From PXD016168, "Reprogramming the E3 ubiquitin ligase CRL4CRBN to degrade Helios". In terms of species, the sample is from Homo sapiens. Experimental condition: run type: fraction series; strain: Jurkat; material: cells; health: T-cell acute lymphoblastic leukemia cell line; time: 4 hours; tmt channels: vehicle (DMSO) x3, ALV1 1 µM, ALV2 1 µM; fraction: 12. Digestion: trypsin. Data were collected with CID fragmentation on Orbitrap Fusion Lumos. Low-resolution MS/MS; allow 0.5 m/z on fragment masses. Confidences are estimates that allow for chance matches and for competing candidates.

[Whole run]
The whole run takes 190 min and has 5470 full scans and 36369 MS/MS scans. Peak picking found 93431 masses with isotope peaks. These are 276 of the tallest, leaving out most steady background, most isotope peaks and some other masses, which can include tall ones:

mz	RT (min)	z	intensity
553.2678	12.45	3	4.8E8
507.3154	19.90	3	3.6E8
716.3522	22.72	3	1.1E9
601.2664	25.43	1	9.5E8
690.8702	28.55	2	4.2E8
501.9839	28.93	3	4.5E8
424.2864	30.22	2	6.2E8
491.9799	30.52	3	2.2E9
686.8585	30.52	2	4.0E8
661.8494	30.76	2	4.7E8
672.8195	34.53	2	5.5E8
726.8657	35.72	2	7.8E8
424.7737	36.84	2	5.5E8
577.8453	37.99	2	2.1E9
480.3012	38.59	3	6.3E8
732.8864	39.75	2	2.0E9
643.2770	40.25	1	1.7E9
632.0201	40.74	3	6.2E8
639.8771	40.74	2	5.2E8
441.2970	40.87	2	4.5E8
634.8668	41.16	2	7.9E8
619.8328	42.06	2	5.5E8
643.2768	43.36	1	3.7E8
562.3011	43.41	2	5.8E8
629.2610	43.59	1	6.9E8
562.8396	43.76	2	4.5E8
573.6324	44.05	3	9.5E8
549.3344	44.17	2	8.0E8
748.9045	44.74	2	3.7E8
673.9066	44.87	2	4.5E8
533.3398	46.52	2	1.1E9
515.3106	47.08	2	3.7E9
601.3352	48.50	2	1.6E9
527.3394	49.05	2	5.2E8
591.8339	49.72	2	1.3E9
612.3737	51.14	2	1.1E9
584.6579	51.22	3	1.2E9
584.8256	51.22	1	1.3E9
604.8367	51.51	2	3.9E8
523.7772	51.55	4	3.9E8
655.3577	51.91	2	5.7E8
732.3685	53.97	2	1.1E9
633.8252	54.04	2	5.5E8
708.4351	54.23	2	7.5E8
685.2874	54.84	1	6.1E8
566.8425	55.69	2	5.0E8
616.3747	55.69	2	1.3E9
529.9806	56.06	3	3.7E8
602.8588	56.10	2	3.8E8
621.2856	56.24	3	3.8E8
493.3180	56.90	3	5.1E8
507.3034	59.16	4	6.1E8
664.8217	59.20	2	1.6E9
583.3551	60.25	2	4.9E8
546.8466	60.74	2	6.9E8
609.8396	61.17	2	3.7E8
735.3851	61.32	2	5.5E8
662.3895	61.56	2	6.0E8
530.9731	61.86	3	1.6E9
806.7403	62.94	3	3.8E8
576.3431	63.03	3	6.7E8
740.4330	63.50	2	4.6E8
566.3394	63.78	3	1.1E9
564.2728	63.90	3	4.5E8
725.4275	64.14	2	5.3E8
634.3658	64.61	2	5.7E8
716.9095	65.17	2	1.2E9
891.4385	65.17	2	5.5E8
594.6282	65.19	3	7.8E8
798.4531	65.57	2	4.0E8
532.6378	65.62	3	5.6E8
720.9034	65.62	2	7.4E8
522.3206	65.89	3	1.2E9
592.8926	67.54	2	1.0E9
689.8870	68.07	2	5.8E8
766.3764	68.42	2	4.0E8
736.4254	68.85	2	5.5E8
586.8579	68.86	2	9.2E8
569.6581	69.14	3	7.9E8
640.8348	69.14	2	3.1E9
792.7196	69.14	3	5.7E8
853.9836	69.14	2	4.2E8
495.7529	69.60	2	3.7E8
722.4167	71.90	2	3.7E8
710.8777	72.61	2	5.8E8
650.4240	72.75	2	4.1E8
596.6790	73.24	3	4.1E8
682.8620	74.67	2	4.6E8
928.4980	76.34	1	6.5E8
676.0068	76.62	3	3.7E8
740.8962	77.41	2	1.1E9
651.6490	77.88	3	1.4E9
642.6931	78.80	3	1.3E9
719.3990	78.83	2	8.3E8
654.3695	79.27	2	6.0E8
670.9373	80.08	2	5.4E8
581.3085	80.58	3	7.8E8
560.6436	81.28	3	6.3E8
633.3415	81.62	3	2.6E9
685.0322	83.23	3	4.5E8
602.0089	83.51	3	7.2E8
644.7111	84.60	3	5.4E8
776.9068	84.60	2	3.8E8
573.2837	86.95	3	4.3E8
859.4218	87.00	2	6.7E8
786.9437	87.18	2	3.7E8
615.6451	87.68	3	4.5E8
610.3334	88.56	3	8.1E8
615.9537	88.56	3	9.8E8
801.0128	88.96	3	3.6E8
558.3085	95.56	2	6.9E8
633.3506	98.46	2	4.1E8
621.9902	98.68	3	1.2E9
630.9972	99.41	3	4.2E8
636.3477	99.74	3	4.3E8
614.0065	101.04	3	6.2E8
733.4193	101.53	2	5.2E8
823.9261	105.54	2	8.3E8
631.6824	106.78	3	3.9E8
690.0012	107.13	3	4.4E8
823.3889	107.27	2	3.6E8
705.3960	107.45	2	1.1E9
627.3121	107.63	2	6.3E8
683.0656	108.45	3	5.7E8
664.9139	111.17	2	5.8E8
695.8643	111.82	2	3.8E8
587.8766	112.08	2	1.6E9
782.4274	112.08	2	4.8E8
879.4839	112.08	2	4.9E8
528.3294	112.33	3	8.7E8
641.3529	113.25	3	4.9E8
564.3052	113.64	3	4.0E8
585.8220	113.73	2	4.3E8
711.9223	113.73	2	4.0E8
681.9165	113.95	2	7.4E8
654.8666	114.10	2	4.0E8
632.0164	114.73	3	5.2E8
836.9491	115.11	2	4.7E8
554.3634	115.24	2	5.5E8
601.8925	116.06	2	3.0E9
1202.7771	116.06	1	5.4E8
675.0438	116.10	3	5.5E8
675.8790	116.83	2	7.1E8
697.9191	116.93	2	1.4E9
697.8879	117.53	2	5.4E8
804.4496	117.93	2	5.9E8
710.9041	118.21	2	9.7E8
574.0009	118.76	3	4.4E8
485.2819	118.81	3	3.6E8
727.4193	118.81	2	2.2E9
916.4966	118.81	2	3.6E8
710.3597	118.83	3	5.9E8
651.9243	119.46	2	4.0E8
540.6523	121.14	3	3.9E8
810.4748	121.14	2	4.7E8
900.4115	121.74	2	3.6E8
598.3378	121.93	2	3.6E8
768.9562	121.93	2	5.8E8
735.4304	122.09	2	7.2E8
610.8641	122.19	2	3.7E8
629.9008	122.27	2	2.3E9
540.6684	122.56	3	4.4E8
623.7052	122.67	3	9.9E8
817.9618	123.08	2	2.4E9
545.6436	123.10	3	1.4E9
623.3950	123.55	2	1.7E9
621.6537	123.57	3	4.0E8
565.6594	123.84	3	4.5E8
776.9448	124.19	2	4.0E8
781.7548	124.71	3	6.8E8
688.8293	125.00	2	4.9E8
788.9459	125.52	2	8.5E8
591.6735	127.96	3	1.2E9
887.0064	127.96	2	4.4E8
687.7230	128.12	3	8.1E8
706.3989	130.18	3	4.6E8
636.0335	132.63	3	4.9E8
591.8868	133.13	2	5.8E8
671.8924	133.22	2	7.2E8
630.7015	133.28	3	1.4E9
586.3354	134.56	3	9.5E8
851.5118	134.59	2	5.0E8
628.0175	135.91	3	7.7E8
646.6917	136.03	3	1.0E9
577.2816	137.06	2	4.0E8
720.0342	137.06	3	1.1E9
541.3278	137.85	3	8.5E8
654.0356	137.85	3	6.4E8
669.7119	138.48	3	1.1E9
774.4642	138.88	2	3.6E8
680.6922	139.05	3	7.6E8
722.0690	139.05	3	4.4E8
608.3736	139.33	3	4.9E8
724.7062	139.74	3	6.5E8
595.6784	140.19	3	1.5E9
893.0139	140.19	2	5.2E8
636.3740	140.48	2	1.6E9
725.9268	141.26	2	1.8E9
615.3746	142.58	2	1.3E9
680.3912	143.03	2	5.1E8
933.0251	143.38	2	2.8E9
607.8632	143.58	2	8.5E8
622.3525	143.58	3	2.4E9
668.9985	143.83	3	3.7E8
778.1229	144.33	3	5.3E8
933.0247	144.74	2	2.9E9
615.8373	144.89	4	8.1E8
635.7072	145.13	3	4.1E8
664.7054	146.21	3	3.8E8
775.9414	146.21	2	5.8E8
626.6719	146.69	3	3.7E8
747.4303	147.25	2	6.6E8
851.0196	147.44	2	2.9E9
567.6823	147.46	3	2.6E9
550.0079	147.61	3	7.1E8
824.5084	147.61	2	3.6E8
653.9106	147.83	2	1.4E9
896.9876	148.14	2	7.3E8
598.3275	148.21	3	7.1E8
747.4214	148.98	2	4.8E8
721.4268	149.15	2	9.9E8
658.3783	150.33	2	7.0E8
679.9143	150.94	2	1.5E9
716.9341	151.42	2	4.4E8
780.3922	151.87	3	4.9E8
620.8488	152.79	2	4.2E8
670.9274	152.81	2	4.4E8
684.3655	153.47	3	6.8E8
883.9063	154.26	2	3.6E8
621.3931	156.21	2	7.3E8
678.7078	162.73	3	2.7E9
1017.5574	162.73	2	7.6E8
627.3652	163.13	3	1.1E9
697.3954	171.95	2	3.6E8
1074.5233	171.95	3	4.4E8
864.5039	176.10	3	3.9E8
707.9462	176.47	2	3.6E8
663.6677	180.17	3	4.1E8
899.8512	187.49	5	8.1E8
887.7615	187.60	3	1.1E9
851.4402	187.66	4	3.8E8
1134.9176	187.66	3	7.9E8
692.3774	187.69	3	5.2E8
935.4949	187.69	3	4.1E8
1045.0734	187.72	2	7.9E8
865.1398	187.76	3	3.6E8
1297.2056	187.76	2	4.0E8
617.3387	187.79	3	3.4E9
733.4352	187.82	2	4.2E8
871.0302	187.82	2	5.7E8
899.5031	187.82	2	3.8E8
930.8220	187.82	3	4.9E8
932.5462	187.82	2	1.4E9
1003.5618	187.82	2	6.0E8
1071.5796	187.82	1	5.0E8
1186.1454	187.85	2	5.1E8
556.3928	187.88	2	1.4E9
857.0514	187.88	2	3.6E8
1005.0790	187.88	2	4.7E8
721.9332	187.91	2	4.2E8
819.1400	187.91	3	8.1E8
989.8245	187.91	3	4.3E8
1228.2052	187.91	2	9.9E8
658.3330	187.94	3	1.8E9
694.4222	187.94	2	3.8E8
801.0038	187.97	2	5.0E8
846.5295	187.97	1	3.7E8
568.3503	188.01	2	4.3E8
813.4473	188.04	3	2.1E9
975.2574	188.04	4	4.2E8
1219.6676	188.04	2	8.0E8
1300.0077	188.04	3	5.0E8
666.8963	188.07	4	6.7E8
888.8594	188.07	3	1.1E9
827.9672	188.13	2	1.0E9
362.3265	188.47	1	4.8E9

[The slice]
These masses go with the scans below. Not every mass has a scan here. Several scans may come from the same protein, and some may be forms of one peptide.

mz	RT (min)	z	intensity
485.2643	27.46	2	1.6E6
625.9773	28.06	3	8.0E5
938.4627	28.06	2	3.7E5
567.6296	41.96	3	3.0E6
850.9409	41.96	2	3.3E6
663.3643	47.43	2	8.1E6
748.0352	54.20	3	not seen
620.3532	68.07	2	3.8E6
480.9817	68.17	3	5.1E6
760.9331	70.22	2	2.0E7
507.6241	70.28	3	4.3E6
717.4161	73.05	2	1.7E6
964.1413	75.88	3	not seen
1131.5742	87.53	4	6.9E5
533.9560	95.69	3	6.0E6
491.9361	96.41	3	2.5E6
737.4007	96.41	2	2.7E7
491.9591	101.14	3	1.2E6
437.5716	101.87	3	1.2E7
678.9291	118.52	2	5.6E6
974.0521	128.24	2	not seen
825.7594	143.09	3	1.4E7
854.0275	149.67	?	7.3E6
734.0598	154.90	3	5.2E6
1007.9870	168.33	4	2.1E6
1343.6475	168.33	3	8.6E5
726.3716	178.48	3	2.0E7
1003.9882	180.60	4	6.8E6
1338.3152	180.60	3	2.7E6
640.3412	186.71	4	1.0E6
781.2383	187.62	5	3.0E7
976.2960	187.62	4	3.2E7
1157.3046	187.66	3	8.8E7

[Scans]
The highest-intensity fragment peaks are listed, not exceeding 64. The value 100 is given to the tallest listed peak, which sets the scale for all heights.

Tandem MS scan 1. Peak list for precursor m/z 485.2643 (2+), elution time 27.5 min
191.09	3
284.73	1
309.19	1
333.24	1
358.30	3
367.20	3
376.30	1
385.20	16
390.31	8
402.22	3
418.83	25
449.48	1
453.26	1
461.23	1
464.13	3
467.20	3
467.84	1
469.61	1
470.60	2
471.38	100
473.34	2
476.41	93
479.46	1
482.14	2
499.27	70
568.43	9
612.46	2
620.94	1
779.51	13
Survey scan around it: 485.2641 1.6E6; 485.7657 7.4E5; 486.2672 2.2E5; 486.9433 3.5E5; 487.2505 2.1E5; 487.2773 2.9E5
Ion assignments: {"y2 +GD": 191.09, "y4 +PN": 402.22, "y5 +P": 499.27, "y6 +L": 612.46, "b1 +[+229.1629]-Q": 358.30, "b2 +L": 471.38, "b3 +P": 568.43, "b5 +PN": 779.51, "y4-NH3": 385.20, "parent-H2O^2+": 476.41}
Proposed sequence: [+229.1629]-QLPPNGD
Estimated probability: 0.98
From: Far upstream element-binding protein 2 (KHSRP, Q92945)

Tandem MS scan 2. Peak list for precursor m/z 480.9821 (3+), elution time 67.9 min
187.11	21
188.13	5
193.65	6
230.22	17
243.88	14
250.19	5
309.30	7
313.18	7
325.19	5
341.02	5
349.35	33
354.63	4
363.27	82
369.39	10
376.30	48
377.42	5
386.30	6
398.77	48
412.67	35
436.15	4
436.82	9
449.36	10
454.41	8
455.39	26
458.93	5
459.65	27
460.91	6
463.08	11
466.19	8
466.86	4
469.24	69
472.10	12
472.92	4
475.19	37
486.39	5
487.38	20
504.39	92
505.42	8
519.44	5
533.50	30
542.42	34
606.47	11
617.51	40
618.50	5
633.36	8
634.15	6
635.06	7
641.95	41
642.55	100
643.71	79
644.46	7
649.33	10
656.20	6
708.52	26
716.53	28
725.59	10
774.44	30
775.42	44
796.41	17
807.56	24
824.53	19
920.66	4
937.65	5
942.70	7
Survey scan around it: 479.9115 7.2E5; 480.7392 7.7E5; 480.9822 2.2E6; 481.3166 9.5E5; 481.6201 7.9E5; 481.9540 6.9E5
Ion assignments: {"y1 +K[+229.1629]": 376.30, "y2 +Q": 504.39, "y3 +I": 617.51, "y3^2+": 309.30, "y4 +V": 716.53, "y6 +PE": 942.70, "y6^2+": 472.10, "b1 +[+229.1629]-R": 386.30, "b1^2+": 193.65, "b2^2+ +L": 250.19, "b4 +PE": 725.59, "b4^2+": 363.27, "b5 +V": 824.53, "b5^2+": 412.67, "b6 +I": 937.65, "b6^2+": 469.24, "b7^2+ +Q": 533.50, "y2-H2O": 486.39, "y2-NH3": 487.38, "y6-H2O^2+": 463.08, "y7-H2O^2+": 519.44, "b5-NH3": 807.56, "b6-NH3": 920.66, "parent-H2O^3+": 475.19, "y1 M+1": 377.42, "y2 M+1": 505.42, "y3 M+1": 618.50}
Proposed sequence: [+229.1629]-RLPEVIQK[+229.1629]
Estimated probability: 0.99
From: REST corepressor 1 (RCOR1, Q9UKL0)

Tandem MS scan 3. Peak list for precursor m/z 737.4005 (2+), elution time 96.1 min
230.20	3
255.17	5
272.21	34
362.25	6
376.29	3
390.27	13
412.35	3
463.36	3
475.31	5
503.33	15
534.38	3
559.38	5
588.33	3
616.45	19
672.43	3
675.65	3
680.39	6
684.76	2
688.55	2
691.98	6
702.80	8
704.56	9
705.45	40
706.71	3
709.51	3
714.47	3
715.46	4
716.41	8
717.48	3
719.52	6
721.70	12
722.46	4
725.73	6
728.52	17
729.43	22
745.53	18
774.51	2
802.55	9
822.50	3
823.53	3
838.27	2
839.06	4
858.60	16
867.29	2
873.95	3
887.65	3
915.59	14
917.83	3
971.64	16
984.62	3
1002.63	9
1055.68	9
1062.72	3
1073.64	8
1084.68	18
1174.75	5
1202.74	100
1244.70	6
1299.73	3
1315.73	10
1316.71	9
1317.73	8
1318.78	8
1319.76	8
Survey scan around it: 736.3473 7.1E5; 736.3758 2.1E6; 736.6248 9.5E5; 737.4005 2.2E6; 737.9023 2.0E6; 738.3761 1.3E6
Ion assignments: {"y2 +PR": 272.21, "y5 +SAE": 559.38, "y6 +L": 672.43, "y7 +G": 729.43, "y8 +E": 858.60, "y9 +I": 971.64, "y10 +L": 1084.68, "b1 +[+229.1629]-C[+57.0215]": 390.27, "b2 +L": 503.33, "b3 +I": 616.45, "b4 +E": 745.53, "b5 +G": 802.55, "b6 +L": 915.59, "b7 +S": 1002.63, "b8 +A": 1073.64, "b9 +E": 1202.74, "b10 +P": 1299.73, "y2-NH3": 255.17, "b7-H2O": 984.62, "b8-H2O": 1055.68, "a1": 362.25, "a2": 475.31, "a5": 774.51, "a6": 887.65, "a9": 1174.75, "parent-H2O^2+": 728.52}
Proposed sequence: [+229.1629]-C[+57.0215]LIEGLSAEPR
Estimated probability: 0.99
From: Importin subunit beta-1 (KPNB1, Q14974)

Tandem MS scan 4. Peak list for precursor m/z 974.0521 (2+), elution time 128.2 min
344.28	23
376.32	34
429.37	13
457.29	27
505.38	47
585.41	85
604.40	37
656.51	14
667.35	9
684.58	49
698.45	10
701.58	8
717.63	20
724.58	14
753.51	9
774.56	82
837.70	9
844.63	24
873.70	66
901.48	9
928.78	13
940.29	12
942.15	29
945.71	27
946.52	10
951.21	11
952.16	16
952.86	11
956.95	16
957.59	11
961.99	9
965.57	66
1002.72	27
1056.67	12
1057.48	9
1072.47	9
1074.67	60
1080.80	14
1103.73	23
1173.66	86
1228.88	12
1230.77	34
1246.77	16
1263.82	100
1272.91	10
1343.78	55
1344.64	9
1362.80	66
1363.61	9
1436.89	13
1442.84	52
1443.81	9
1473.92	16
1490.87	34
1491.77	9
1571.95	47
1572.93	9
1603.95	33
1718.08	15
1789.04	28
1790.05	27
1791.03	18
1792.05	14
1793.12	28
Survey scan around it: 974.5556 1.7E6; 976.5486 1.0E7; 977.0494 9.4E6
Ion assignments: {"y1 +K[+229.1629]": 376.32, "y2 +E": 505.38, "y3 +V": 604.40, "y4 +L": 717.63, "y5 +G": 774.56, "y6 +V": 873.70, "y7 +E": 1002.72, "y8 +T": 1103.73, "y9 +C[+57.0215]": 1263.82, "y10 +V": 1362.80, "y11 +Q": 1490.87, "y12 +L": 1603.95, "b1 +[+229.1629]-N": 344.28, "b2 +L": 457.29, "b3 +Q": 585.41, "b4 +V": 684.58, "b5 +C[+57.0215]": 844.63, "b6 +T": 945.71, "b7 +E": 1074.67, "b8 +V": 1173.66, "b9 +G": 1230.77, "b10 +L": 1343.78, "b11 +V": 1442.84, "b12 +E": 1571.95, "y9-NH3": 1246.77, "y11-NH3": 1473.92, "b4-NH3": 667.35, "b7-H2O": 1056.67, "a2": 429.37, "a4": 656.51, "b6 M+1": 946.52, "b7-H2O M+1": 1057.48, "b10 M+1": 1344.64, "y10 M+1": 1363.61, "b11 M+1": 1443.81, "y11 M+1": 1491.77, "b12 M+1": 1572.93}
Proposed sequence: [+229.1629]-NLQVC[+57.0215]TEVGLVEK[+229.1629]
Estimated probability: 0.99
From: Lipopolysaccharide-responsive and beige-like anchor protein (LRBA, P50851)

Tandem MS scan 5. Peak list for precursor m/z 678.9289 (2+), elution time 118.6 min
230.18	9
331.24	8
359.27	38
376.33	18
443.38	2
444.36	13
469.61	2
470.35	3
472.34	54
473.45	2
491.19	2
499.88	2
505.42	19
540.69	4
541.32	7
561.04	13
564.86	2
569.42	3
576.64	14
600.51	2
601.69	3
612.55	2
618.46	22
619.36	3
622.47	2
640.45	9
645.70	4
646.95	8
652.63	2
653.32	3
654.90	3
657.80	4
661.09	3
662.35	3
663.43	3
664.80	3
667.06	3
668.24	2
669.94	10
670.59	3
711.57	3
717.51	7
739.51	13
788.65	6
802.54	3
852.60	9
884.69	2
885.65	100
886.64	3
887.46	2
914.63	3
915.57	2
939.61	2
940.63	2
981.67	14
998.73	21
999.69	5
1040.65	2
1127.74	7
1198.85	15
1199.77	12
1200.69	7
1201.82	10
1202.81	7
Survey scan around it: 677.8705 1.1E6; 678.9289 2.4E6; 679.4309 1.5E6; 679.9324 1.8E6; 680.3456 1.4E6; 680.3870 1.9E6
Ion assignments: {"y1 +K[+229.1629]": 376.33, "y2 +E": 505.42, "y3 +L": 618.46, "y4 +V": 717.51, "y5 +A": 788.65, "y6 +P": 885.65, "y6^2+": 443.38, "y7 +L": 998.73, "y7^2+": 499.88, "b1 +[+229.1629]-E": 359.27, "b2 +L": 472.34, "b3 +P": 569.42, "b4 +A": 640.45, "b5 +V": 739.51, "b6 +L": 852.60, "b7 +E": 981.67, "y3-H2O": 600.51, "b4-H2O": 622.47, "a1": 331.24, "a2": 444.36, "a3": 541.32, "a5": 711.57, "parent-H2O^2+": 669.94, "b2 M+1": 473.45, "y3 M+1": 619.36, "y6 M+1": 886.64, "y7 M+1": 999.69}
Proposed sequence: [+229.1629]-ELPAVLEK[+229.1629]
Estimated probability: 0.99
From: Ribitol-5-phosphate xylosyltransferase 1 (RXYLT1, Q9Y2B1)

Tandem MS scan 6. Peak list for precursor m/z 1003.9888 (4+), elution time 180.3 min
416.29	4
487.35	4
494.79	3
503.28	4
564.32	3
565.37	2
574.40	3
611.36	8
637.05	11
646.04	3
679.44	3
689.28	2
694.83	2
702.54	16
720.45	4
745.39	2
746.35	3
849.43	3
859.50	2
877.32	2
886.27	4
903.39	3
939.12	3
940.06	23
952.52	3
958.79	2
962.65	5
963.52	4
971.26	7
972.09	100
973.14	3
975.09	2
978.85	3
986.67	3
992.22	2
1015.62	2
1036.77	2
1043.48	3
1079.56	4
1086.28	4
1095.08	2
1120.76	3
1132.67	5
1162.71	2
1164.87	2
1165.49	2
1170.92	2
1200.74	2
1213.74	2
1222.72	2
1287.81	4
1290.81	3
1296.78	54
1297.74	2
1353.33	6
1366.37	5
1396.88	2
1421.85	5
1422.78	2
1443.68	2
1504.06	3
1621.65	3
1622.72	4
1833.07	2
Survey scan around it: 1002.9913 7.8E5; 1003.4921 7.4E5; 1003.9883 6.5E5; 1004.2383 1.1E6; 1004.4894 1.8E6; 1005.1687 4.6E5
Ion assignments: {"y4": 416.29, "y5 +S": 503.28, "y8 +GGE": 746.35, "y11 +SDM": 1079.56, "y20^2+": 962.65, "y27^2+": 1296.78, "y28^2+ +I": 1353.33, "b3 +[+229.1629]-SAV": 487.35, "b4 +S": 574.40, "b7 +PST": 859.50, "b9 +FN": 1120.76, "b10^2+ +T": 611.36, "b12 +SI": 1421.85, "b12-H2O^2+": 702.54, "b20-H2O^2+": 1086.28, "b23-H2O^2+": 1222.72, "b12 M+1": 1422.78}
Proposed sequence: [+229.1629]-SAVSPSTFNTSIPTNAVSVVSSVDSAQASDMGGESPGSR
Estimated probability: 0.90
From: Lipopolysaccharide-responsive and beige-like anchor protein (LRBA, P50851)

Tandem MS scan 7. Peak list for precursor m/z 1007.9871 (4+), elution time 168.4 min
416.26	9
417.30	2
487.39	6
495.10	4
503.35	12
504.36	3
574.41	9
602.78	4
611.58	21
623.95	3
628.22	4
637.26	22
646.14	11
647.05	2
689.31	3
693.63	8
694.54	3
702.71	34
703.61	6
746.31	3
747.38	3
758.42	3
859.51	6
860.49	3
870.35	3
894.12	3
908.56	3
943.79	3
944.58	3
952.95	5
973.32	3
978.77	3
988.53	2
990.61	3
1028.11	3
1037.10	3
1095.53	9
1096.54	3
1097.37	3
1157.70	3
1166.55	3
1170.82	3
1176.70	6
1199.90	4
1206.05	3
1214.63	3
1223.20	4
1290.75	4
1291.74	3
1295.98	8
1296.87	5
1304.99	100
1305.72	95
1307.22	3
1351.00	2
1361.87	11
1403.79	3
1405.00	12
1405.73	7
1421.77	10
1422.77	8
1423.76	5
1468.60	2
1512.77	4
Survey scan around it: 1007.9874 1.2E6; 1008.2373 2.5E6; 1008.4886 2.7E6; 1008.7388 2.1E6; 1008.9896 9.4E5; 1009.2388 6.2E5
Against scan 6, this peptide measures about 15.99 Da heavier. Shared peaks include scan 6's b3, b4, b7, b10^2+, b12, y4, y5 and y8. Shifted by that mass, divided by the ion's charge: scan 6's y11 to 1095.53, y27^2+ to 1304.99.
Ion assignments: {"y4": 416.26, "y5 +S": 503.35, "y7 +GE": 689.31, "y8 +G": 746.31, "y11 +SDM[+15.9949]": 1095.53, "y12 +A": 1166.55, "y27^2+": 1304.99, "y29^2+ +SI": 1405.00, "b3 +[+229.1629]-SAV": 487.39, "b4 +S": 574.41, "b6 +PS": 758.42, "b7 +T": 859.51, "b10^2+ +FNT": 611.58, "b12 +SI": 1421.77, "b11-H2O": 1290.75, "b12-H2O": 1403.79, "y27-H2O^2+ or y27-NH3^2+": 1295.98, "y4 M+1": 417.30, "y5 M+1": 504.36, "b7 M+1": 860.49, "y11 M+1": 1096.54, "b12 M+1": 1422.77}
Proposed sequence: [+229.1629]-SAVSPSTFNTSIPTNAVSVVSSVDSAQASDM[+15.9949]GGESPGSR
Estimated probability: 0.90
From: Lipopolysaccharide-responsive and beige-like anchor protein (LRBA, P50851)

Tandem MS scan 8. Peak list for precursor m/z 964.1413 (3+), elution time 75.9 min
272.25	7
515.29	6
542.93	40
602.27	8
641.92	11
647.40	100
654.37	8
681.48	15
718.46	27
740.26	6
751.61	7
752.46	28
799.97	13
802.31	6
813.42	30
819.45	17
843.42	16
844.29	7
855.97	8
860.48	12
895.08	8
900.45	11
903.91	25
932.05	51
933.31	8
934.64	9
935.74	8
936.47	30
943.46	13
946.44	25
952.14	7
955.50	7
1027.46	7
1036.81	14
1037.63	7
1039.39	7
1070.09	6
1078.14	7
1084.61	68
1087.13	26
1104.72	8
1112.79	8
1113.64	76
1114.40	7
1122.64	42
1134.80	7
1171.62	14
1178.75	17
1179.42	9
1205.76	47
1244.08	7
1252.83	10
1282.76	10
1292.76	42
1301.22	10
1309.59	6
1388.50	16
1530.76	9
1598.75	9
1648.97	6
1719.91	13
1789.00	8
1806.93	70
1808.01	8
Ion assignments: {"y2 +PR": 272.25, "y5 +PYD": 647.40, "y6 +A": 718.46, "y7 +T": 819.45, "y10 +PPA": 1084.61, "y10^2+": 542.93, "y11 +S": 1171.62, "y15^2+": 751.61, "y16 +P": 1598.75, "y16^2+": 799.97, "y17^2+ +S": 843.42, "y22^2+": 1070.09, "y27^2+": 1282.76, "b5": 681.48, "b6 +A": 752.46, "b8 +PS": 936.47, "b10 +PT": 1134.80, "b12 +AS": 1292.76, "b16": 1648.97, "b17 +A": 1719.91, "b17^2+": 860.48, "b18 +S": 1806.93, "b18^2+": 903.91, "b21^2+ +PPA": 1036.81, "b22^2+ +T": 1087.13, "b23^2+ +A": 1122.64, "b25^2+ +PY": 1252.83, "b18-H2O": 1789.00, "b18-H2O^2+": 895.08, "b19-H2O^2+": 943.46, "b22-H2O^2+": 1078.14, "b23-H2O^2+": 1113.64, "b26-H2O^2+": 1301.22, "y25^2+ or b11": 1205.76, "b18 M+1": 1808.01}
Proposed sequence: [+229.1629]-PGPAEAPSPTASPSGDASPPATAPYDPR
Estimated probability: 0.98
From: Zinc finger CCCH domain-containing protein 4 (ZC3H4, Q9UPT8)

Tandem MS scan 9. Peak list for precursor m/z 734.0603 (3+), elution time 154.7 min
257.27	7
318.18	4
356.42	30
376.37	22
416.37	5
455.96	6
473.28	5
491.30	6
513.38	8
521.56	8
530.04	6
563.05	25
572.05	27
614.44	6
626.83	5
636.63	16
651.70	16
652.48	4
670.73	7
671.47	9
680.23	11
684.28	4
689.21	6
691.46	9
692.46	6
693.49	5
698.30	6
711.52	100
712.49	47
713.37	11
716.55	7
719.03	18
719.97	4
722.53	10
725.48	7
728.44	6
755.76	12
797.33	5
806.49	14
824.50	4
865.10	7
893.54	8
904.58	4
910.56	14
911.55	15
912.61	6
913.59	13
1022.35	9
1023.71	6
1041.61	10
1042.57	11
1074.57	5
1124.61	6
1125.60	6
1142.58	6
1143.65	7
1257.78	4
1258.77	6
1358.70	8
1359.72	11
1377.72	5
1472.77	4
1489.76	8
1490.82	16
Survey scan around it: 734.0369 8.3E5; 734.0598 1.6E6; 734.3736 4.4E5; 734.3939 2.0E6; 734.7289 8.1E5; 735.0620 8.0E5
Ion assignments: {"y1 +K[+229.1629]": 376.37, "y2 +H": 513.38, "y2^2+": 257.27, "y3 +T": 614.44, "y4 +P": 711.52, "y4^2+": 356.42, "y5 +I": 824.50, "y6 +S": 911.55, "y7^2+ +F": 530.04, "b1 +[+229.1629]-W": 416.37, "b2 +G": 473.28, "b7": 910.56, "b8 +M": 1041.61, "b8^2+": 521.56, "b9 +T": 1142.58, "b9^2+": 572.05, "b12 +FSI": 1489.76, "b9-H2O": 1124.61, "b9-H2O^2+": 563.05, "b10-H2O^2+": 636.63, "b11-H2O": 1358.70, "y4 M+1": 712.49, "y6 M+1": 912.61}
Proposed sequence: [+229.1629]-WGPPGGEMTFSIPTHK[+229.1629]
Estimated probability: 0.99
From: Far upstream element-binding protein 2 (KHSRP, Q92945)

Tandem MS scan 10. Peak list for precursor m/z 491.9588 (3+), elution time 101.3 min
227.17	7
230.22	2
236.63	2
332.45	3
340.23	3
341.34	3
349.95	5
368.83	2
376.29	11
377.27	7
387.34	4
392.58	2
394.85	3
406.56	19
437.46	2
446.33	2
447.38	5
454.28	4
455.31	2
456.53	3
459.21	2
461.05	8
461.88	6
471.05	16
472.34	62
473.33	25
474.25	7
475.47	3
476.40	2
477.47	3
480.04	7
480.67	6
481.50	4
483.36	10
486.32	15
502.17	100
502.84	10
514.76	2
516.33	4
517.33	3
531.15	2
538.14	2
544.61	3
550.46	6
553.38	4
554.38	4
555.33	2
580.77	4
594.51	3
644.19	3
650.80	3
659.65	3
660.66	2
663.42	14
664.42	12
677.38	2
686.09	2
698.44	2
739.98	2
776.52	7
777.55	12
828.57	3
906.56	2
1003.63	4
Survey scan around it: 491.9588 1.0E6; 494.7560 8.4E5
Ion assignments: {"y3 +VIR": 387.34, "y4 +E": 516.33, "y5 +F": 663.42, "y5^2+": 332.45, "y6 +I": 776.52, "y8^2+ +PE": 502.17, "b2 +NK[+229.1629]": 472.34, "b4 +PE": 698.44, "b5^2+ +I": 406.56, "b6^2+ +F": 480.04, "b6-H2O^2+": 471.05, "parent-H2O^3+": 486.32, "b2 M+1": 473.33}
Proposed sequence: NK[+229.1629]PEIFEVIR
Estimated probability: 0.95
From: Protein unc-13 homolog B (UNC13B, O14795)

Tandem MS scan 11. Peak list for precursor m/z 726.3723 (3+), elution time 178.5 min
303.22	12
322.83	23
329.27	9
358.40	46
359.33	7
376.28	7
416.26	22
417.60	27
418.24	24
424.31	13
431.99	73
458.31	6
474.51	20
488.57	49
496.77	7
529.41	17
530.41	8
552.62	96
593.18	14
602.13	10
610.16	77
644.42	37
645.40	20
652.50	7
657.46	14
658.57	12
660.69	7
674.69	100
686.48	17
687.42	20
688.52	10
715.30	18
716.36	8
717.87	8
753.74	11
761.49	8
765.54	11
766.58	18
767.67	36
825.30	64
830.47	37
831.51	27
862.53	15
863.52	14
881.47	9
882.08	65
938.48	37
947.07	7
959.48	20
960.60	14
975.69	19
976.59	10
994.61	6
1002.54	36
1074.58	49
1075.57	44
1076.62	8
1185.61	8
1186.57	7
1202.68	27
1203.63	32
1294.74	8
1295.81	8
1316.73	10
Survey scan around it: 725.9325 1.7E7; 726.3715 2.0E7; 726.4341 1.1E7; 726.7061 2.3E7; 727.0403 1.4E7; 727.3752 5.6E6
Ion assignments: {"y2 +QR": 303.22, "y3 +L": 416.26, "y4 +L": 529.41, "y6 +WD": 830.47, "y7 +E": 959.48, "y8 +D": 1074.58, "y9 +Q": 1202.68, "y9^2+": 602.13, "b2 +[+229.1629]-GH": 424.31, "b5 +YGA": 715.30, "b5^2+": 358.40, "b6 +F": 862.53, "b6^2+": 431.99, "b7 +L": 975.69, "b7^2+": 488.57, "b8^2+ +Q": 552.62, "b9^2+ +D": 610.16, "b10^2+ +E": 674.69, "b12^2+ +WD": 825.30, "b13^2+ +L": 881.47, "y9-NH3": 1185.61, "a5": 687.42, "b4^2+ or y5^2+": 322.83, "y5 or b4": 644.42, "y12^2+ or b11^2+": 767.67, "b5 M+1": 716.36, "y7 M+1": 960.60, "b7 M+1": 976.59, "y9-NH3 M+1": 1186.57}
Proposed sequence: [+229.1629]-GHYGAFLQDEWDLLQR
Estimated probability: 0.99
From: tRNA-dihydrouridine(16/17) synthase [NAD(P)(+)]-like (DUS1L, Q6P1R4)

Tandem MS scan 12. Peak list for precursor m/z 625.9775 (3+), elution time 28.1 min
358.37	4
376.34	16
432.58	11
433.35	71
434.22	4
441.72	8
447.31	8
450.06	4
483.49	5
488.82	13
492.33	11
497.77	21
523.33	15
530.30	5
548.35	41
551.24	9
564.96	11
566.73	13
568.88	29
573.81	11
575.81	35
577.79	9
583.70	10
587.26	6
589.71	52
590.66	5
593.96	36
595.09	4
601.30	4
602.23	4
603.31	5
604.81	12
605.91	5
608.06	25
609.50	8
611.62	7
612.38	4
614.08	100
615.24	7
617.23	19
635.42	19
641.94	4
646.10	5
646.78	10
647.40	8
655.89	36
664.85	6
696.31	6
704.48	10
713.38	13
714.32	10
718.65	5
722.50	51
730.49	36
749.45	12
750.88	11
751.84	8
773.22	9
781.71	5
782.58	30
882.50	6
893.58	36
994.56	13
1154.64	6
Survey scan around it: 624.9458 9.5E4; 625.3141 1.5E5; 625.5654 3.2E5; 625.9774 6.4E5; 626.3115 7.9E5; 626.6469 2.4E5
Ion assignments: {"y1 +K[+229.1629]": 376.34, "y2 +G": 433.35, "y3 +D": 548.35, "y4 +S": 635.42, "y6 +C[+57.0215]S": 882.50, "y6^2+": 441.72, "y7^2+ +T": 492.33, "y8^2+ +Y": 573.81, "b3 +[+229.1629]-QN[+0.9840]G": 530.30, "b5 +TV": 730.49, "b6 +Y": 893.58, "b6^2+": 447.31, "b7 +T": 994.56, "b7^2+": 497.77, "b8 +C[+57.0215]": 1154.64, "b8^2+": 577.79, "y5-H2O": 704.48, "y8-H2O^2+": 564.96, "b7-H2O^2+": 488.82, "b8-H2O^2+": 568.88, "b10-H2O^2+": 655.89, "b5-NH3 or b11-H2O^2+": 713.38, "y5 or b11^2+": 722.50, "b12^2+ or y12-H2O^2+": 750.88, "y2 M+1": 434.22}
Proposed sequence: [+229.1629]-QN[+0.9840]GTVYTC[+57.0215]SSDGK[+229.1629]
Estimated probability: 0.90
From: General transcription factor 3C polypeptide 4 (GTF3C4, Q9UKN8)

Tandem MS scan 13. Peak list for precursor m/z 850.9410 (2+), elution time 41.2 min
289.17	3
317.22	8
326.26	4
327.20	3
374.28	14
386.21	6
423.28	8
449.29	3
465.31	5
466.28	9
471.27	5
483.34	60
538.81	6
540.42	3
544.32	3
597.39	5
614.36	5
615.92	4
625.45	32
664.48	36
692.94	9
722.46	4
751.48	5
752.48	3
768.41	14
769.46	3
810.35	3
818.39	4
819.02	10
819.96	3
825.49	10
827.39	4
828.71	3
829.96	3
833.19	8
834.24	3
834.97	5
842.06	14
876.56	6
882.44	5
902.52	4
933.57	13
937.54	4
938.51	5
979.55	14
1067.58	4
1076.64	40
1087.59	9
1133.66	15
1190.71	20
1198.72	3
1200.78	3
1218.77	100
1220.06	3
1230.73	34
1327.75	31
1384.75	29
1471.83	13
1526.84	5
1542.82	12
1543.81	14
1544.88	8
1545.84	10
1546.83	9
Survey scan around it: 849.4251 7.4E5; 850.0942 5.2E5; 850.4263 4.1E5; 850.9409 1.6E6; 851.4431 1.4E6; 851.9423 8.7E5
Ion assignments: {"y3 +GGR": 289.17, "y4 +P": 386.21, "y5 +P": 483.34, "y6 +M": 614.36, "y8 +PG": 768.41, "y9 +G": 825.49, "y10 +G": 882.44, "y11 +P": 979.55, "y12 +P": 1076.64, "y12^2+": 538.81, "y13 +G": 1133.66, "y14 +P": 1230.73, "y14^2+": 615.92, "y15 +P": 1327.75, "y15^2+": 664.48, "y16 +G": 1384.75, "y16^2+": 692.94, "b1 +[+229.1629]-S": 317.22, "b2 +G": 374.28, "b3 +P": 471.27, "b5 +PG": 625.45, "b6 +P": 722.46, "b8 +PG": 876.56, "b9 +G": 933.57, "b11 +PG": 1087.59, "b12 +M": 1218.77, "b16": 1526.84, "y5-H2O": 465.31, "y5-NH3": 466.28, "y8-NH3": 751.48, "b12-H2O": 1200.78, "a4": 540.42, "a12": 1190.71, "parent-H2O^2+": 842.06, "y8-NH3 M+1": 752.48, "y8 M+1": 769.46}
Proposed sequence: [+229.1629]-SGPPGPPGGPGMPPGGR
Estimated probability: 0.99
From: Far upstream element-binding protein 2 (KHSRP, Q92945)

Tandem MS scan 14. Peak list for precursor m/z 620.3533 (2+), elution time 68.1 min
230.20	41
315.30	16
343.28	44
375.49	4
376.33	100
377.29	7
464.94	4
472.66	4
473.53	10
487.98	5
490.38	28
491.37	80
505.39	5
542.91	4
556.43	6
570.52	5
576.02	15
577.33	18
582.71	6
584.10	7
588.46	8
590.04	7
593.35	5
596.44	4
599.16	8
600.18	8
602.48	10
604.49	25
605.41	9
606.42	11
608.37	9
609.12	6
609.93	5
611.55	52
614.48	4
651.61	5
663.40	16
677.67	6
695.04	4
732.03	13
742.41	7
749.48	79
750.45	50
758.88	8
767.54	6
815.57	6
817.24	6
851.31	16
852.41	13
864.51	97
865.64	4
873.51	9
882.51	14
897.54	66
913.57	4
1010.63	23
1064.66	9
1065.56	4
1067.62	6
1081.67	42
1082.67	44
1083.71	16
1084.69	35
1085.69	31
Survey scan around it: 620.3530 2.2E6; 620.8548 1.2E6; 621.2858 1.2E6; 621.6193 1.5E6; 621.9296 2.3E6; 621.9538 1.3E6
Ion assignments: {"y1 +K[+229.1629]": 376.33, "y2 +D": 491.37, "y3 +D": 606.42, "y4 +G": 663.40, "y5 +S": 750.45, "y6 +F": 897.54, "b1 +[+229.1629]-L": 343.28, "b2 +F": 490.38, "b3 +S": 577.33, "b5 +GD": 749.48, "b6 +D": 864.51, "y3-H2O": 588.46, "a1": 315.30, "parent-H2O^2+": 611.55, "y1 M+1": 377.29, "b6 M+1": 865.64}
Proposed sequence: [+229.1629]-LFSGDDK[+229.1629]
Estimated probability: 0.99
From: Tectonin beta-propeller repeat-containing protein 2 (TECPR2, O15040)

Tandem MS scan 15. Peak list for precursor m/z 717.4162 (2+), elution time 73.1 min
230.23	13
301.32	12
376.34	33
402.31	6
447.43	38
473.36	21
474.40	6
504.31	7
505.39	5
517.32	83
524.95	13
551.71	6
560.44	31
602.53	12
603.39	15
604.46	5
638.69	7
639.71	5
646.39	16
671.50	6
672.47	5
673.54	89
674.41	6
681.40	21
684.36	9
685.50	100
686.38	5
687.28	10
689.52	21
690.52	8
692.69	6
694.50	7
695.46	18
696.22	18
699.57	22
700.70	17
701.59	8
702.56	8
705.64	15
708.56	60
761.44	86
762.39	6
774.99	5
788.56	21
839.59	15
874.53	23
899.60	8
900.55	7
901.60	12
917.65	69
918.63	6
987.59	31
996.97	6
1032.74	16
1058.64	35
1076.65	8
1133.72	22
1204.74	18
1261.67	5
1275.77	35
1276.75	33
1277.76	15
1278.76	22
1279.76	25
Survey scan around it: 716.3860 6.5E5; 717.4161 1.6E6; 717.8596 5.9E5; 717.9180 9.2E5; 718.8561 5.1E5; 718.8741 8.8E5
Ion assignments: {"y1 +K[+229.1629]": 376.34, "y2 +A": 447.43, "y3 +L": 560.44, "y4 +I": 673.54, "y5 +D": 788.56, "y6 +E": 917.65, "y7 +D": 1032.74, "y8 +T": 1133.72, "b1 +[+229.1629]-A": 301.32, "b2 +T": 402.31, "b3 +D": 517.32, "b4 +E": 646.39, "b5 +D": 761.44, "b6 +I": 874.53, "b7 +L": 987.59, "b8 +A": 1058.64, "y6-H2O": 899.60, "parent-H2O^2+": 708.56, "y4 M+1": 674.41, "b5 M+1": 762.39, "y6 M+1": 918.63}
Proposed sequence: [+229.1629]-ATDEDILAK[+229.1629]
Estimated probability: 0.99
From: Lipopolysaccharide-responsive and beige-like anchor protein (LRBA, P50851)

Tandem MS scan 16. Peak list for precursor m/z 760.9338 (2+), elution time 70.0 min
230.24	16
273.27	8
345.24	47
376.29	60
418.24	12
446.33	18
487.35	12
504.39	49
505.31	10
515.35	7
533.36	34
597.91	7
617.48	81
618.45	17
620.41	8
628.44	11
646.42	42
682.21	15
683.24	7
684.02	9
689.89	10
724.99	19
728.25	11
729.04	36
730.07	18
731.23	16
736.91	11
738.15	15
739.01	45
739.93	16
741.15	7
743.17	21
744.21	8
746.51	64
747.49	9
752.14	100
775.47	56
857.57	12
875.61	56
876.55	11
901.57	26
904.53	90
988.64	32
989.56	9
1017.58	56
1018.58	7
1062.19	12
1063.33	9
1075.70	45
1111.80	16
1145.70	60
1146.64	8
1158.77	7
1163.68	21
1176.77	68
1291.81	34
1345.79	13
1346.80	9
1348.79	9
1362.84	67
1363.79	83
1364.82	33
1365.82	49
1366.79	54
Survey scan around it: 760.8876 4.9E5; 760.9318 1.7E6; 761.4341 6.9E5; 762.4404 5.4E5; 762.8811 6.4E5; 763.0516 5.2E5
Ion assignments: {"y1 +K[+229.1629]": 376.29, "y2 +Q": 504.39, "y3 +L": 617.48, "y4 +E": 746.51, "y5 +E": 875.61, "y6 +L": 988.64, "y7 +S": 1075.70, "y8 +T": 1176.77, "b1 +[+229.1629]-D": 345.24, "b2 +T": 446.33, "b3 +S": 533.36, "b4 +L": 646.42, "b5 +E": 775.47, "b6 +E": 904.53, "b7 +L": 1017.58, "b8 +Q": 1145.70, "y2-NH3": 487.35, "y5-H2O": 857.57, "y8-H2O": 1158.77, "b3-H2O": 515.35, "b4-H2O": 628.44, "a2": 418.24, "parent-H2O^2+": 752.14, "y3 M+1": 618.45, "y4 M+1": 747.49, "y5 M+1": 876.55, "y6 M+1": 989.56, "b7 M+1": 1018.58, "b8 M+1": 1146.64}
Proposed sequence: [+229.1629]-DTSLEELQK[+229.1629]
Estimated probability: 0.99
From: Stathmin-3 (STMN3, Q9NZ72)

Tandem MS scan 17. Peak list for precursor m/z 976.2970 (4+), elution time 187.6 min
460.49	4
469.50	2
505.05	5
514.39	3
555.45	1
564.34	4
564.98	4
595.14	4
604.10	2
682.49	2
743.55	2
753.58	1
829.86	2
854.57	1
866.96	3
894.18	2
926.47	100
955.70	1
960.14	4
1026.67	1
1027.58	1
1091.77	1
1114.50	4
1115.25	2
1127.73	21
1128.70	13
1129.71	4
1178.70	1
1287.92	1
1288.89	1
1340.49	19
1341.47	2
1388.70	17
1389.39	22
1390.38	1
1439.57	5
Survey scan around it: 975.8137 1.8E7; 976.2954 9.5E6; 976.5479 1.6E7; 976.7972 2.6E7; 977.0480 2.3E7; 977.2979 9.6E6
Ion assignments: {"y19^2+": 1114.50, "y25^2+": 1388.70, "b4": 514.39, "b11": 1127.73, "b11^2+": 564.34, "b11 M+1": 1128.70}
Proposed sequence: [+229.1629]-AAAAPAATTATPPPEGAPPQPGVHNLPVPTLFGTVK[+229.1629]
Estimated probability: 0.90
From: Zinc finger CCCH domain-containing protein 4 (ZC3H4, Q9UPT8)

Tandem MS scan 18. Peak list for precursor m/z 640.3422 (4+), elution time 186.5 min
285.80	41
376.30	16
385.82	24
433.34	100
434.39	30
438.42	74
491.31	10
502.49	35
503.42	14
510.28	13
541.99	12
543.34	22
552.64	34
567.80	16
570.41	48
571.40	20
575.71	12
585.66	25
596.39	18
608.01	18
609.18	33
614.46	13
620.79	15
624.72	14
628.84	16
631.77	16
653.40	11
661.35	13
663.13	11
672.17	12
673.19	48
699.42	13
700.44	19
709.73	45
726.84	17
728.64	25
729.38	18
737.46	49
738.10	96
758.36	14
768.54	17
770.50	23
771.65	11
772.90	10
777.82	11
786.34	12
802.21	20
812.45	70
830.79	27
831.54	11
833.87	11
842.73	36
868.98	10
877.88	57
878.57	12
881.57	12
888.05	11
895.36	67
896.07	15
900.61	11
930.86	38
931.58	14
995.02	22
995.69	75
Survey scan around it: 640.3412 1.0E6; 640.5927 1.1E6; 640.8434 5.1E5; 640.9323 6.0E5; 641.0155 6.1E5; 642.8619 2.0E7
Ion assignments: {"y1 +K[+229.1629]": 376.30, "y2 +G": 433.34, "y3 +H": 570.41, "y3^2+": 285.80, "y4 +E": 699.42, "y5 +A": 770.50, "y8^2+ +EWE": 608.01, "y9^2+ +Q": 672.17, "y11^2+ +VL": 777.82, "y12^2+ +E": 842.73, "b5^2+": 438.42, "b7^2+ +EV": 552.64, "b8^2+ +L": 609.18, "b9^2+ +Q": 673.19, "b10^2+ +E": 737.46, "b11^2+ +W": 830.79, "b12^2+ +E": 895.36, "b13^2+ +A": 930.86, "b14^2+ +E": 995.02, "b15^3+ +H": 709.73, "y2 M+1": 434.39, "y3 M+1": 571.40, "y5 M+1": 771.65}
Proposed sequence: [+229.1629]-RFNIDEVLQEWEAEHGK[+229.1629]
Estimated probability: 0.99
From: REST corepressor 1 (RCOR1, Q9UKL0)

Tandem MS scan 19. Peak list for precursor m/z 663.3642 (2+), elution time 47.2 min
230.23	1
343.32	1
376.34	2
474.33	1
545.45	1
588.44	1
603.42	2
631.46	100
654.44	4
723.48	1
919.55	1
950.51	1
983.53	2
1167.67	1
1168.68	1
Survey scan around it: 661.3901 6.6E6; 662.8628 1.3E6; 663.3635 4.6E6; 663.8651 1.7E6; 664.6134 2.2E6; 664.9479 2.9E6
Ion assignments: {"y1 +K[+229.1629]": 376.34, "b1 +[+229.1629]-I": 343.32, "b2 +M": 474.33, "b3 +E": 603.42, "b6 +AM[+15.9949]E": 950.51, "parent-H2O^2+": 654.44}
Proposed sequence: [+229.1629]-IMEAM[+15.9949]EK[+229.1629]
Estimated probability: 0.90
From: Peptidyl-prolyl cis-trans isomerase NIMA-interacting 4 (PIN4, Q9Y237)

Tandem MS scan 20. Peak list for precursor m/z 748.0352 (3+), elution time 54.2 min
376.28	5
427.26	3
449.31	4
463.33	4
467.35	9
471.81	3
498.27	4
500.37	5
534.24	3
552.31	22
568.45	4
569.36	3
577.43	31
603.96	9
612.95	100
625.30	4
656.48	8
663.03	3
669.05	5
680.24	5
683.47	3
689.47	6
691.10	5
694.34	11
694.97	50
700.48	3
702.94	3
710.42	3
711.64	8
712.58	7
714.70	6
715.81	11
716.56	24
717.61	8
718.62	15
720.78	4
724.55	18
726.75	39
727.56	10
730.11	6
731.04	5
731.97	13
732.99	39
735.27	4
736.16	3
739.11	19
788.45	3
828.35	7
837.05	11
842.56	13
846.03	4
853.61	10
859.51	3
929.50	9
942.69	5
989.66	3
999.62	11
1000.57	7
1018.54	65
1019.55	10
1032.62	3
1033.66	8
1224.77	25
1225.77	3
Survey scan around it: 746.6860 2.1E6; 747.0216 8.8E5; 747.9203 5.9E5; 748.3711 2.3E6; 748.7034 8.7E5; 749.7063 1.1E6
Ion assignments: {"y5": 552.31, "y10": 1018.54, "b4": 656.48, "b8": 942.69, "b9 +G": 999.62, "b11^2+ +PG": 577.43, "b12 +A": 1224.77, "b12^2+": 612.95, "b17^2+": 846.03, "b20^2+ +PDY": 1033.66, "b12-H2O^2+": 603.96, "b17-H2O^2+": 837.05, "y10 M+1": 1019.55, "b12 M+1": 1225.77}
Proposed sequence: [+229.1629]-QAQVATGGGPGAPPGSQPDYSA
Estimated probability: 0.90
From: Far upstream element-binding protein 2 (KHSRP, Q92945)

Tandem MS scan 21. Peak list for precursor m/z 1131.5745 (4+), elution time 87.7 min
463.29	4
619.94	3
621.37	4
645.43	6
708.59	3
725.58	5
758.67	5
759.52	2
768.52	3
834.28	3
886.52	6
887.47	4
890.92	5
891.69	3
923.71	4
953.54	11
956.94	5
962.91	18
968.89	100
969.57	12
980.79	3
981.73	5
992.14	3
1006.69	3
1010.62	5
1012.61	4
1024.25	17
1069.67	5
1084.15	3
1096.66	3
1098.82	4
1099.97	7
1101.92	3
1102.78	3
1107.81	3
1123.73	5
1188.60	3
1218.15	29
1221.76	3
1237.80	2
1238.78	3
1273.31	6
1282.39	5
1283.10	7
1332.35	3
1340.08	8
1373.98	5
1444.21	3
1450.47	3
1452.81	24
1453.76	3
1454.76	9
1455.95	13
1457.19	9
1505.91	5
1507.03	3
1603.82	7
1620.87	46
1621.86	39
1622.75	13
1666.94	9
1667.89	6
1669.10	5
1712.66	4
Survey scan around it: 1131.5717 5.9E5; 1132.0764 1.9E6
Ion assignments: {"y2 +SK[+229.1629]": 463.29, "y4 +SA": 621.37, "y5 +S": 708.59, "y8 +SSQ": 1010.62, "y9 +L": 1123.73, "y10 +D": 1238.78, "y10^2+": 619.94, "y12 +SE": 1454.76, "y14 +PD": 1666.94, "y20^2+": 1282.39, "b23^3+": 953.54, "b25^3+ +PD": 1024.25, "y14 M+1": 1667.89}
Proposed sequence: SGSALLQSQSSTEDPK[+229.1629]DEPAELK[+229.1629]PDSEDLSSQSSASK[+229.1629]
Estimated probability: 0.90
From: E3 ubiquitin-protein ligase BRE1A (RNF20, Q5VTR2)

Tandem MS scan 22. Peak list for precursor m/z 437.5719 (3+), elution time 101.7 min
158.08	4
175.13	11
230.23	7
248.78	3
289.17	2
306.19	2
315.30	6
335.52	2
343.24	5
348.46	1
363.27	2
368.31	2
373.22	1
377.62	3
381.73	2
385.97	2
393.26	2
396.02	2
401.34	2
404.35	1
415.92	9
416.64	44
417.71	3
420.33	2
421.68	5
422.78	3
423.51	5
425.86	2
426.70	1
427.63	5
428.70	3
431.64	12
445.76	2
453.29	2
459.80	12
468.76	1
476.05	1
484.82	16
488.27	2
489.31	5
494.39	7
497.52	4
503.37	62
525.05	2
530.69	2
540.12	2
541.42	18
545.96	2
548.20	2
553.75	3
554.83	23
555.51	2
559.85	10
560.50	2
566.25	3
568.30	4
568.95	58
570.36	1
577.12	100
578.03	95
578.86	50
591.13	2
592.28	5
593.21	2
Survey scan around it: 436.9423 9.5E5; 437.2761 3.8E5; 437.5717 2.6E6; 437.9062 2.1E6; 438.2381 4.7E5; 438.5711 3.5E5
Ion assignments: -
Proposed sequence: no confident match

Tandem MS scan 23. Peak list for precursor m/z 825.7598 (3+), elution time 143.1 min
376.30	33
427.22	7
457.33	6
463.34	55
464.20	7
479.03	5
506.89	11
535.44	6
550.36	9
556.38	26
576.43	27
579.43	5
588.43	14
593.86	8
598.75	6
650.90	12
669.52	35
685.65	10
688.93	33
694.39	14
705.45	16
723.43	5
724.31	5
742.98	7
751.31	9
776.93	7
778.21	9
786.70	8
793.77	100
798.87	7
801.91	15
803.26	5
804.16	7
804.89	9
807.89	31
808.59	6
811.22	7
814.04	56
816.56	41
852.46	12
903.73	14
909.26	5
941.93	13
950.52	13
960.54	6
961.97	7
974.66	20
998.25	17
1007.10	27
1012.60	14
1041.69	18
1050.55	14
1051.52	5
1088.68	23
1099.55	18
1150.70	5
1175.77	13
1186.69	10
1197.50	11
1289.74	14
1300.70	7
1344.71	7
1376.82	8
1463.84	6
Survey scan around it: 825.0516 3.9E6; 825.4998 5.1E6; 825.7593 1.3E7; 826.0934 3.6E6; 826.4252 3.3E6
Ion assignments: {"y1 +K[+229.1629]": 376.30, "y2 +S": 463.34, "y3 +L": 576.43, "y4 +E": 705.45, "y5 +M[+15.9949]": 852.46, "y6 +C[+57.0215]": 1012.60, "y6^2+": 506.89, "y7 +S": 1099.55, "y7^2+": 550.36, "y8 +S": 1186.69, "y8^2+": 593.86, "y9 +N": 1300.70, "y9^2+": 650.90, "y10^2+ +S": 694.39, "y11^2+ +N": 751.31, "y15^2+": 960.54, "b3 +[+229.1629]-GGL": 457.33, "b4 +V": 556.38, "b5 +L": 669.52, "b6 +F": 816.56, "b8 +SA": 974.66, "b9 +N": 1088.68, "b10 +S": 1175.77, "b10^2+": 588.43, "b11 +N": 1289.74, "b12 +S": 1376.82, "b12^2+": 688.93, "b13 +S": 1463.84, "b16^2+ +C[+57.0215]M[+15.9949]E": 950.52, "b17^2+ +L": 1007.10, "b18^2+ +S": 1050.55, "b10-H2O^2+": 579.43, "b13-H2O^2+": 723.43, "b17-H2O^2+": 998.25, "b18-H2O^2+": 1041.69, "b7 or y14^2+": 903.73, "b16-H2O^2+ or b16-NH3^2+": 941.93, "y2 M+1": 464.20}
Proposed sequence: [+229.1629]-GGLVLFSANSNSSC[+57.0215]M[+15.9949]ELSK[+229.1629]
Estimated probability: 0.99
From: Phosphoribosyl pyrophosphate synthase-associated protein 2 (PRPSAP2, O60256)

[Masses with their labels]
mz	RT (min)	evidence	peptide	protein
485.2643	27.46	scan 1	[+229.1629]-QLPPNGD	KHSRP
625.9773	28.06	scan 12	[+229.1629]-QN[+0.9840]GTVYTC[+57.0215]SSDGK[+229.1629]	GTF3C4
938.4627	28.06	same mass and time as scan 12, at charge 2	[+229.1629]-QN[+0.9840]GTVYTC[+57.0215]SSDGK[+229.1629]	GTF3C4
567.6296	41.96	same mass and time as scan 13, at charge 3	[+229.1629]-SGPPGPPGGPGMPPGGR	KHSRP
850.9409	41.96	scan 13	[+229.1629]-SGPPGPPGGPGMPPGGR	KHSRP
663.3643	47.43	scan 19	[+229.1629]-IMEAM[+15.9949]EK[+229.1629]	PIN4
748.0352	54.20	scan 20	[+229.1629]-QAQVATGGGPGAPPGSQPDYSA	KHSRP
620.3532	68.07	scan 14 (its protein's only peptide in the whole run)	[+229.1629]-LFSGDDK[+229.1629]	TECPR2 (rests on one peptide)
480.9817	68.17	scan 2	[+229.1629]-RLPEVIQK[+229.1629]	RCOR1
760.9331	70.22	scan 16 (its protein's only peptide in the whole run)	[+229.1629]-DTSLEELQK[+229.1629]	STMN3 (rests on one peptide)
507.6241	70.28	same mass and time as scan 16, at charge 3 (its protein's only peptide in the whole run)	[+229.1629]-DTSLEELQK[+229.1629]	STMN3 (rests on one peptide)
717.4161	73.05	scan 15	[+229.1629]-ATDEDILAK[+229.1629]	LRBA
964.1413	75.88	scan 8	[+229.1629]-PGPAEAPSPTASPSGDASPPATAPYDPR	ZC3H4
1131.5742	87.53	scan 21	SGSALLQSQSSTEDPK[+229.1629]DEPAELK[+229.1629]PDSEDLSSQSSASK[+229.1629]	RNF20
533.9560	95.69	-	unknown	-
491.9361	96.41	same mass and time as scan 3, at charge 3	[+229.1629]-C[+57.0215]LIEGLSAEPR	KPNB1
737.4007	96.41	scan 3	[+229.1629]-C[+57.0215]LIEGLSAEPR	KPNB1
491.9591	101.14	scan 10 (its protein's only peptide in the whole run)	NK[+229.1629]PEIFEVIR	UNC13B (rests on one peptide)
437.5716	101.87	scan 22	unknown	-
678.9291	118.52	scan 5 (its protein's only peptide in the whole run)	[+229.1629]-ELPAVLEK[+229.1629]	RXYLT1 (rests on one peptide)
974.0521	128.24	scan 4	[+229.1629]-NLQVC[+57.0215]TEVGLVEK[+229.1629]	LRBA
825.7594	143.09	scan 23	[+229.1629]-GGLVLFSANSNSSC[+57.0215]M[+15.9949]ELSK[+229.1629]	PRPSAP2
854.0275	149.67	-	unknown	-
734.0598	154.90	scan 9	[+229.1629]-WGPPGGEMTFSIPTHK[+229.1629]	KHSRP
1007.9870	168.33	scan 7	[+229.1629]-SAVSPSTFNTSIPTNAVSVVSSVDSAQASDM[+15.9949]GGESPGSR	LRBA
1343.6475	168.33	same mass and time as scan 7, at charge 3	[+229.1629]-SAVSPSTFNTSIPTNAVSVVSSVDSAQASDM[+15.9949]GGESPGSR	LRBA
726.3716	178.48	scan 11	[+229.1629]-GHYGAFLQDEWDLLQR	DUS1L
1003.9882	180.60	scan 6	[+229.1629]-SAVSPSTFNTSIPTNAVSVVSSVDSAQASDMGGESPGSR	LRBA
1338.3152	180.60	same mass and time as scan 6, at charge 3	[+229.1629]-SAVSPSTFNTSIPTNAVSVVSSVDSAQASDMGGESPGSR	LRBA
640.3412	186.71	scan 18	[+229.1629]-RFNIDEVLQEWEAEHGK[+229.1629]	RCOR1
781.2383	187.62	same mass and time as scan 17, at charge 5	[+229.1629]-AAAAPAATTATPPPEGAPPQPGVHNLPVPTLFGTVK[+229.1629]	ZC3H4
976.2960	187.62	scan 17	[+229.1629]-AAAAPAATTATPPPEGAPPQPGVHNLPVPTLFGTVK[+229.1629]	ZC3H4
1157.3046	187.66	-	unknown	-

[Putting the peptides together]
- Scans 1, 9, 13 and 20: 4 peptides of Far upstream element-binding protein 2 (KHSRP, Q92945). These scans cover residues 395-411, 420-435, 463-469 and 655-676 of its 711 residues.
- Scans 2 and 18: 2 peptides of REST corepressor 1 (RCOR1, Q9UKL0). These scans cover residues 374-381 and 430-446 of its 485 residues.
- Scans 4, 6, 7 and 15: 3 peptides of Lipopolysaccharide-responsive and beige-like anchor protein (LRBA, P50851). These scans cover residues 124-136, 1733-1771 and 2027-2035 of its 2863 residues.
- Scans 8 and 17: 2 peptides of Zinc finger CCCH domain-containing protein 4 (ZC3H4, Q9UPT8). These scans cover residues 1097-1124 and 1225-1260 of its 1303 residues.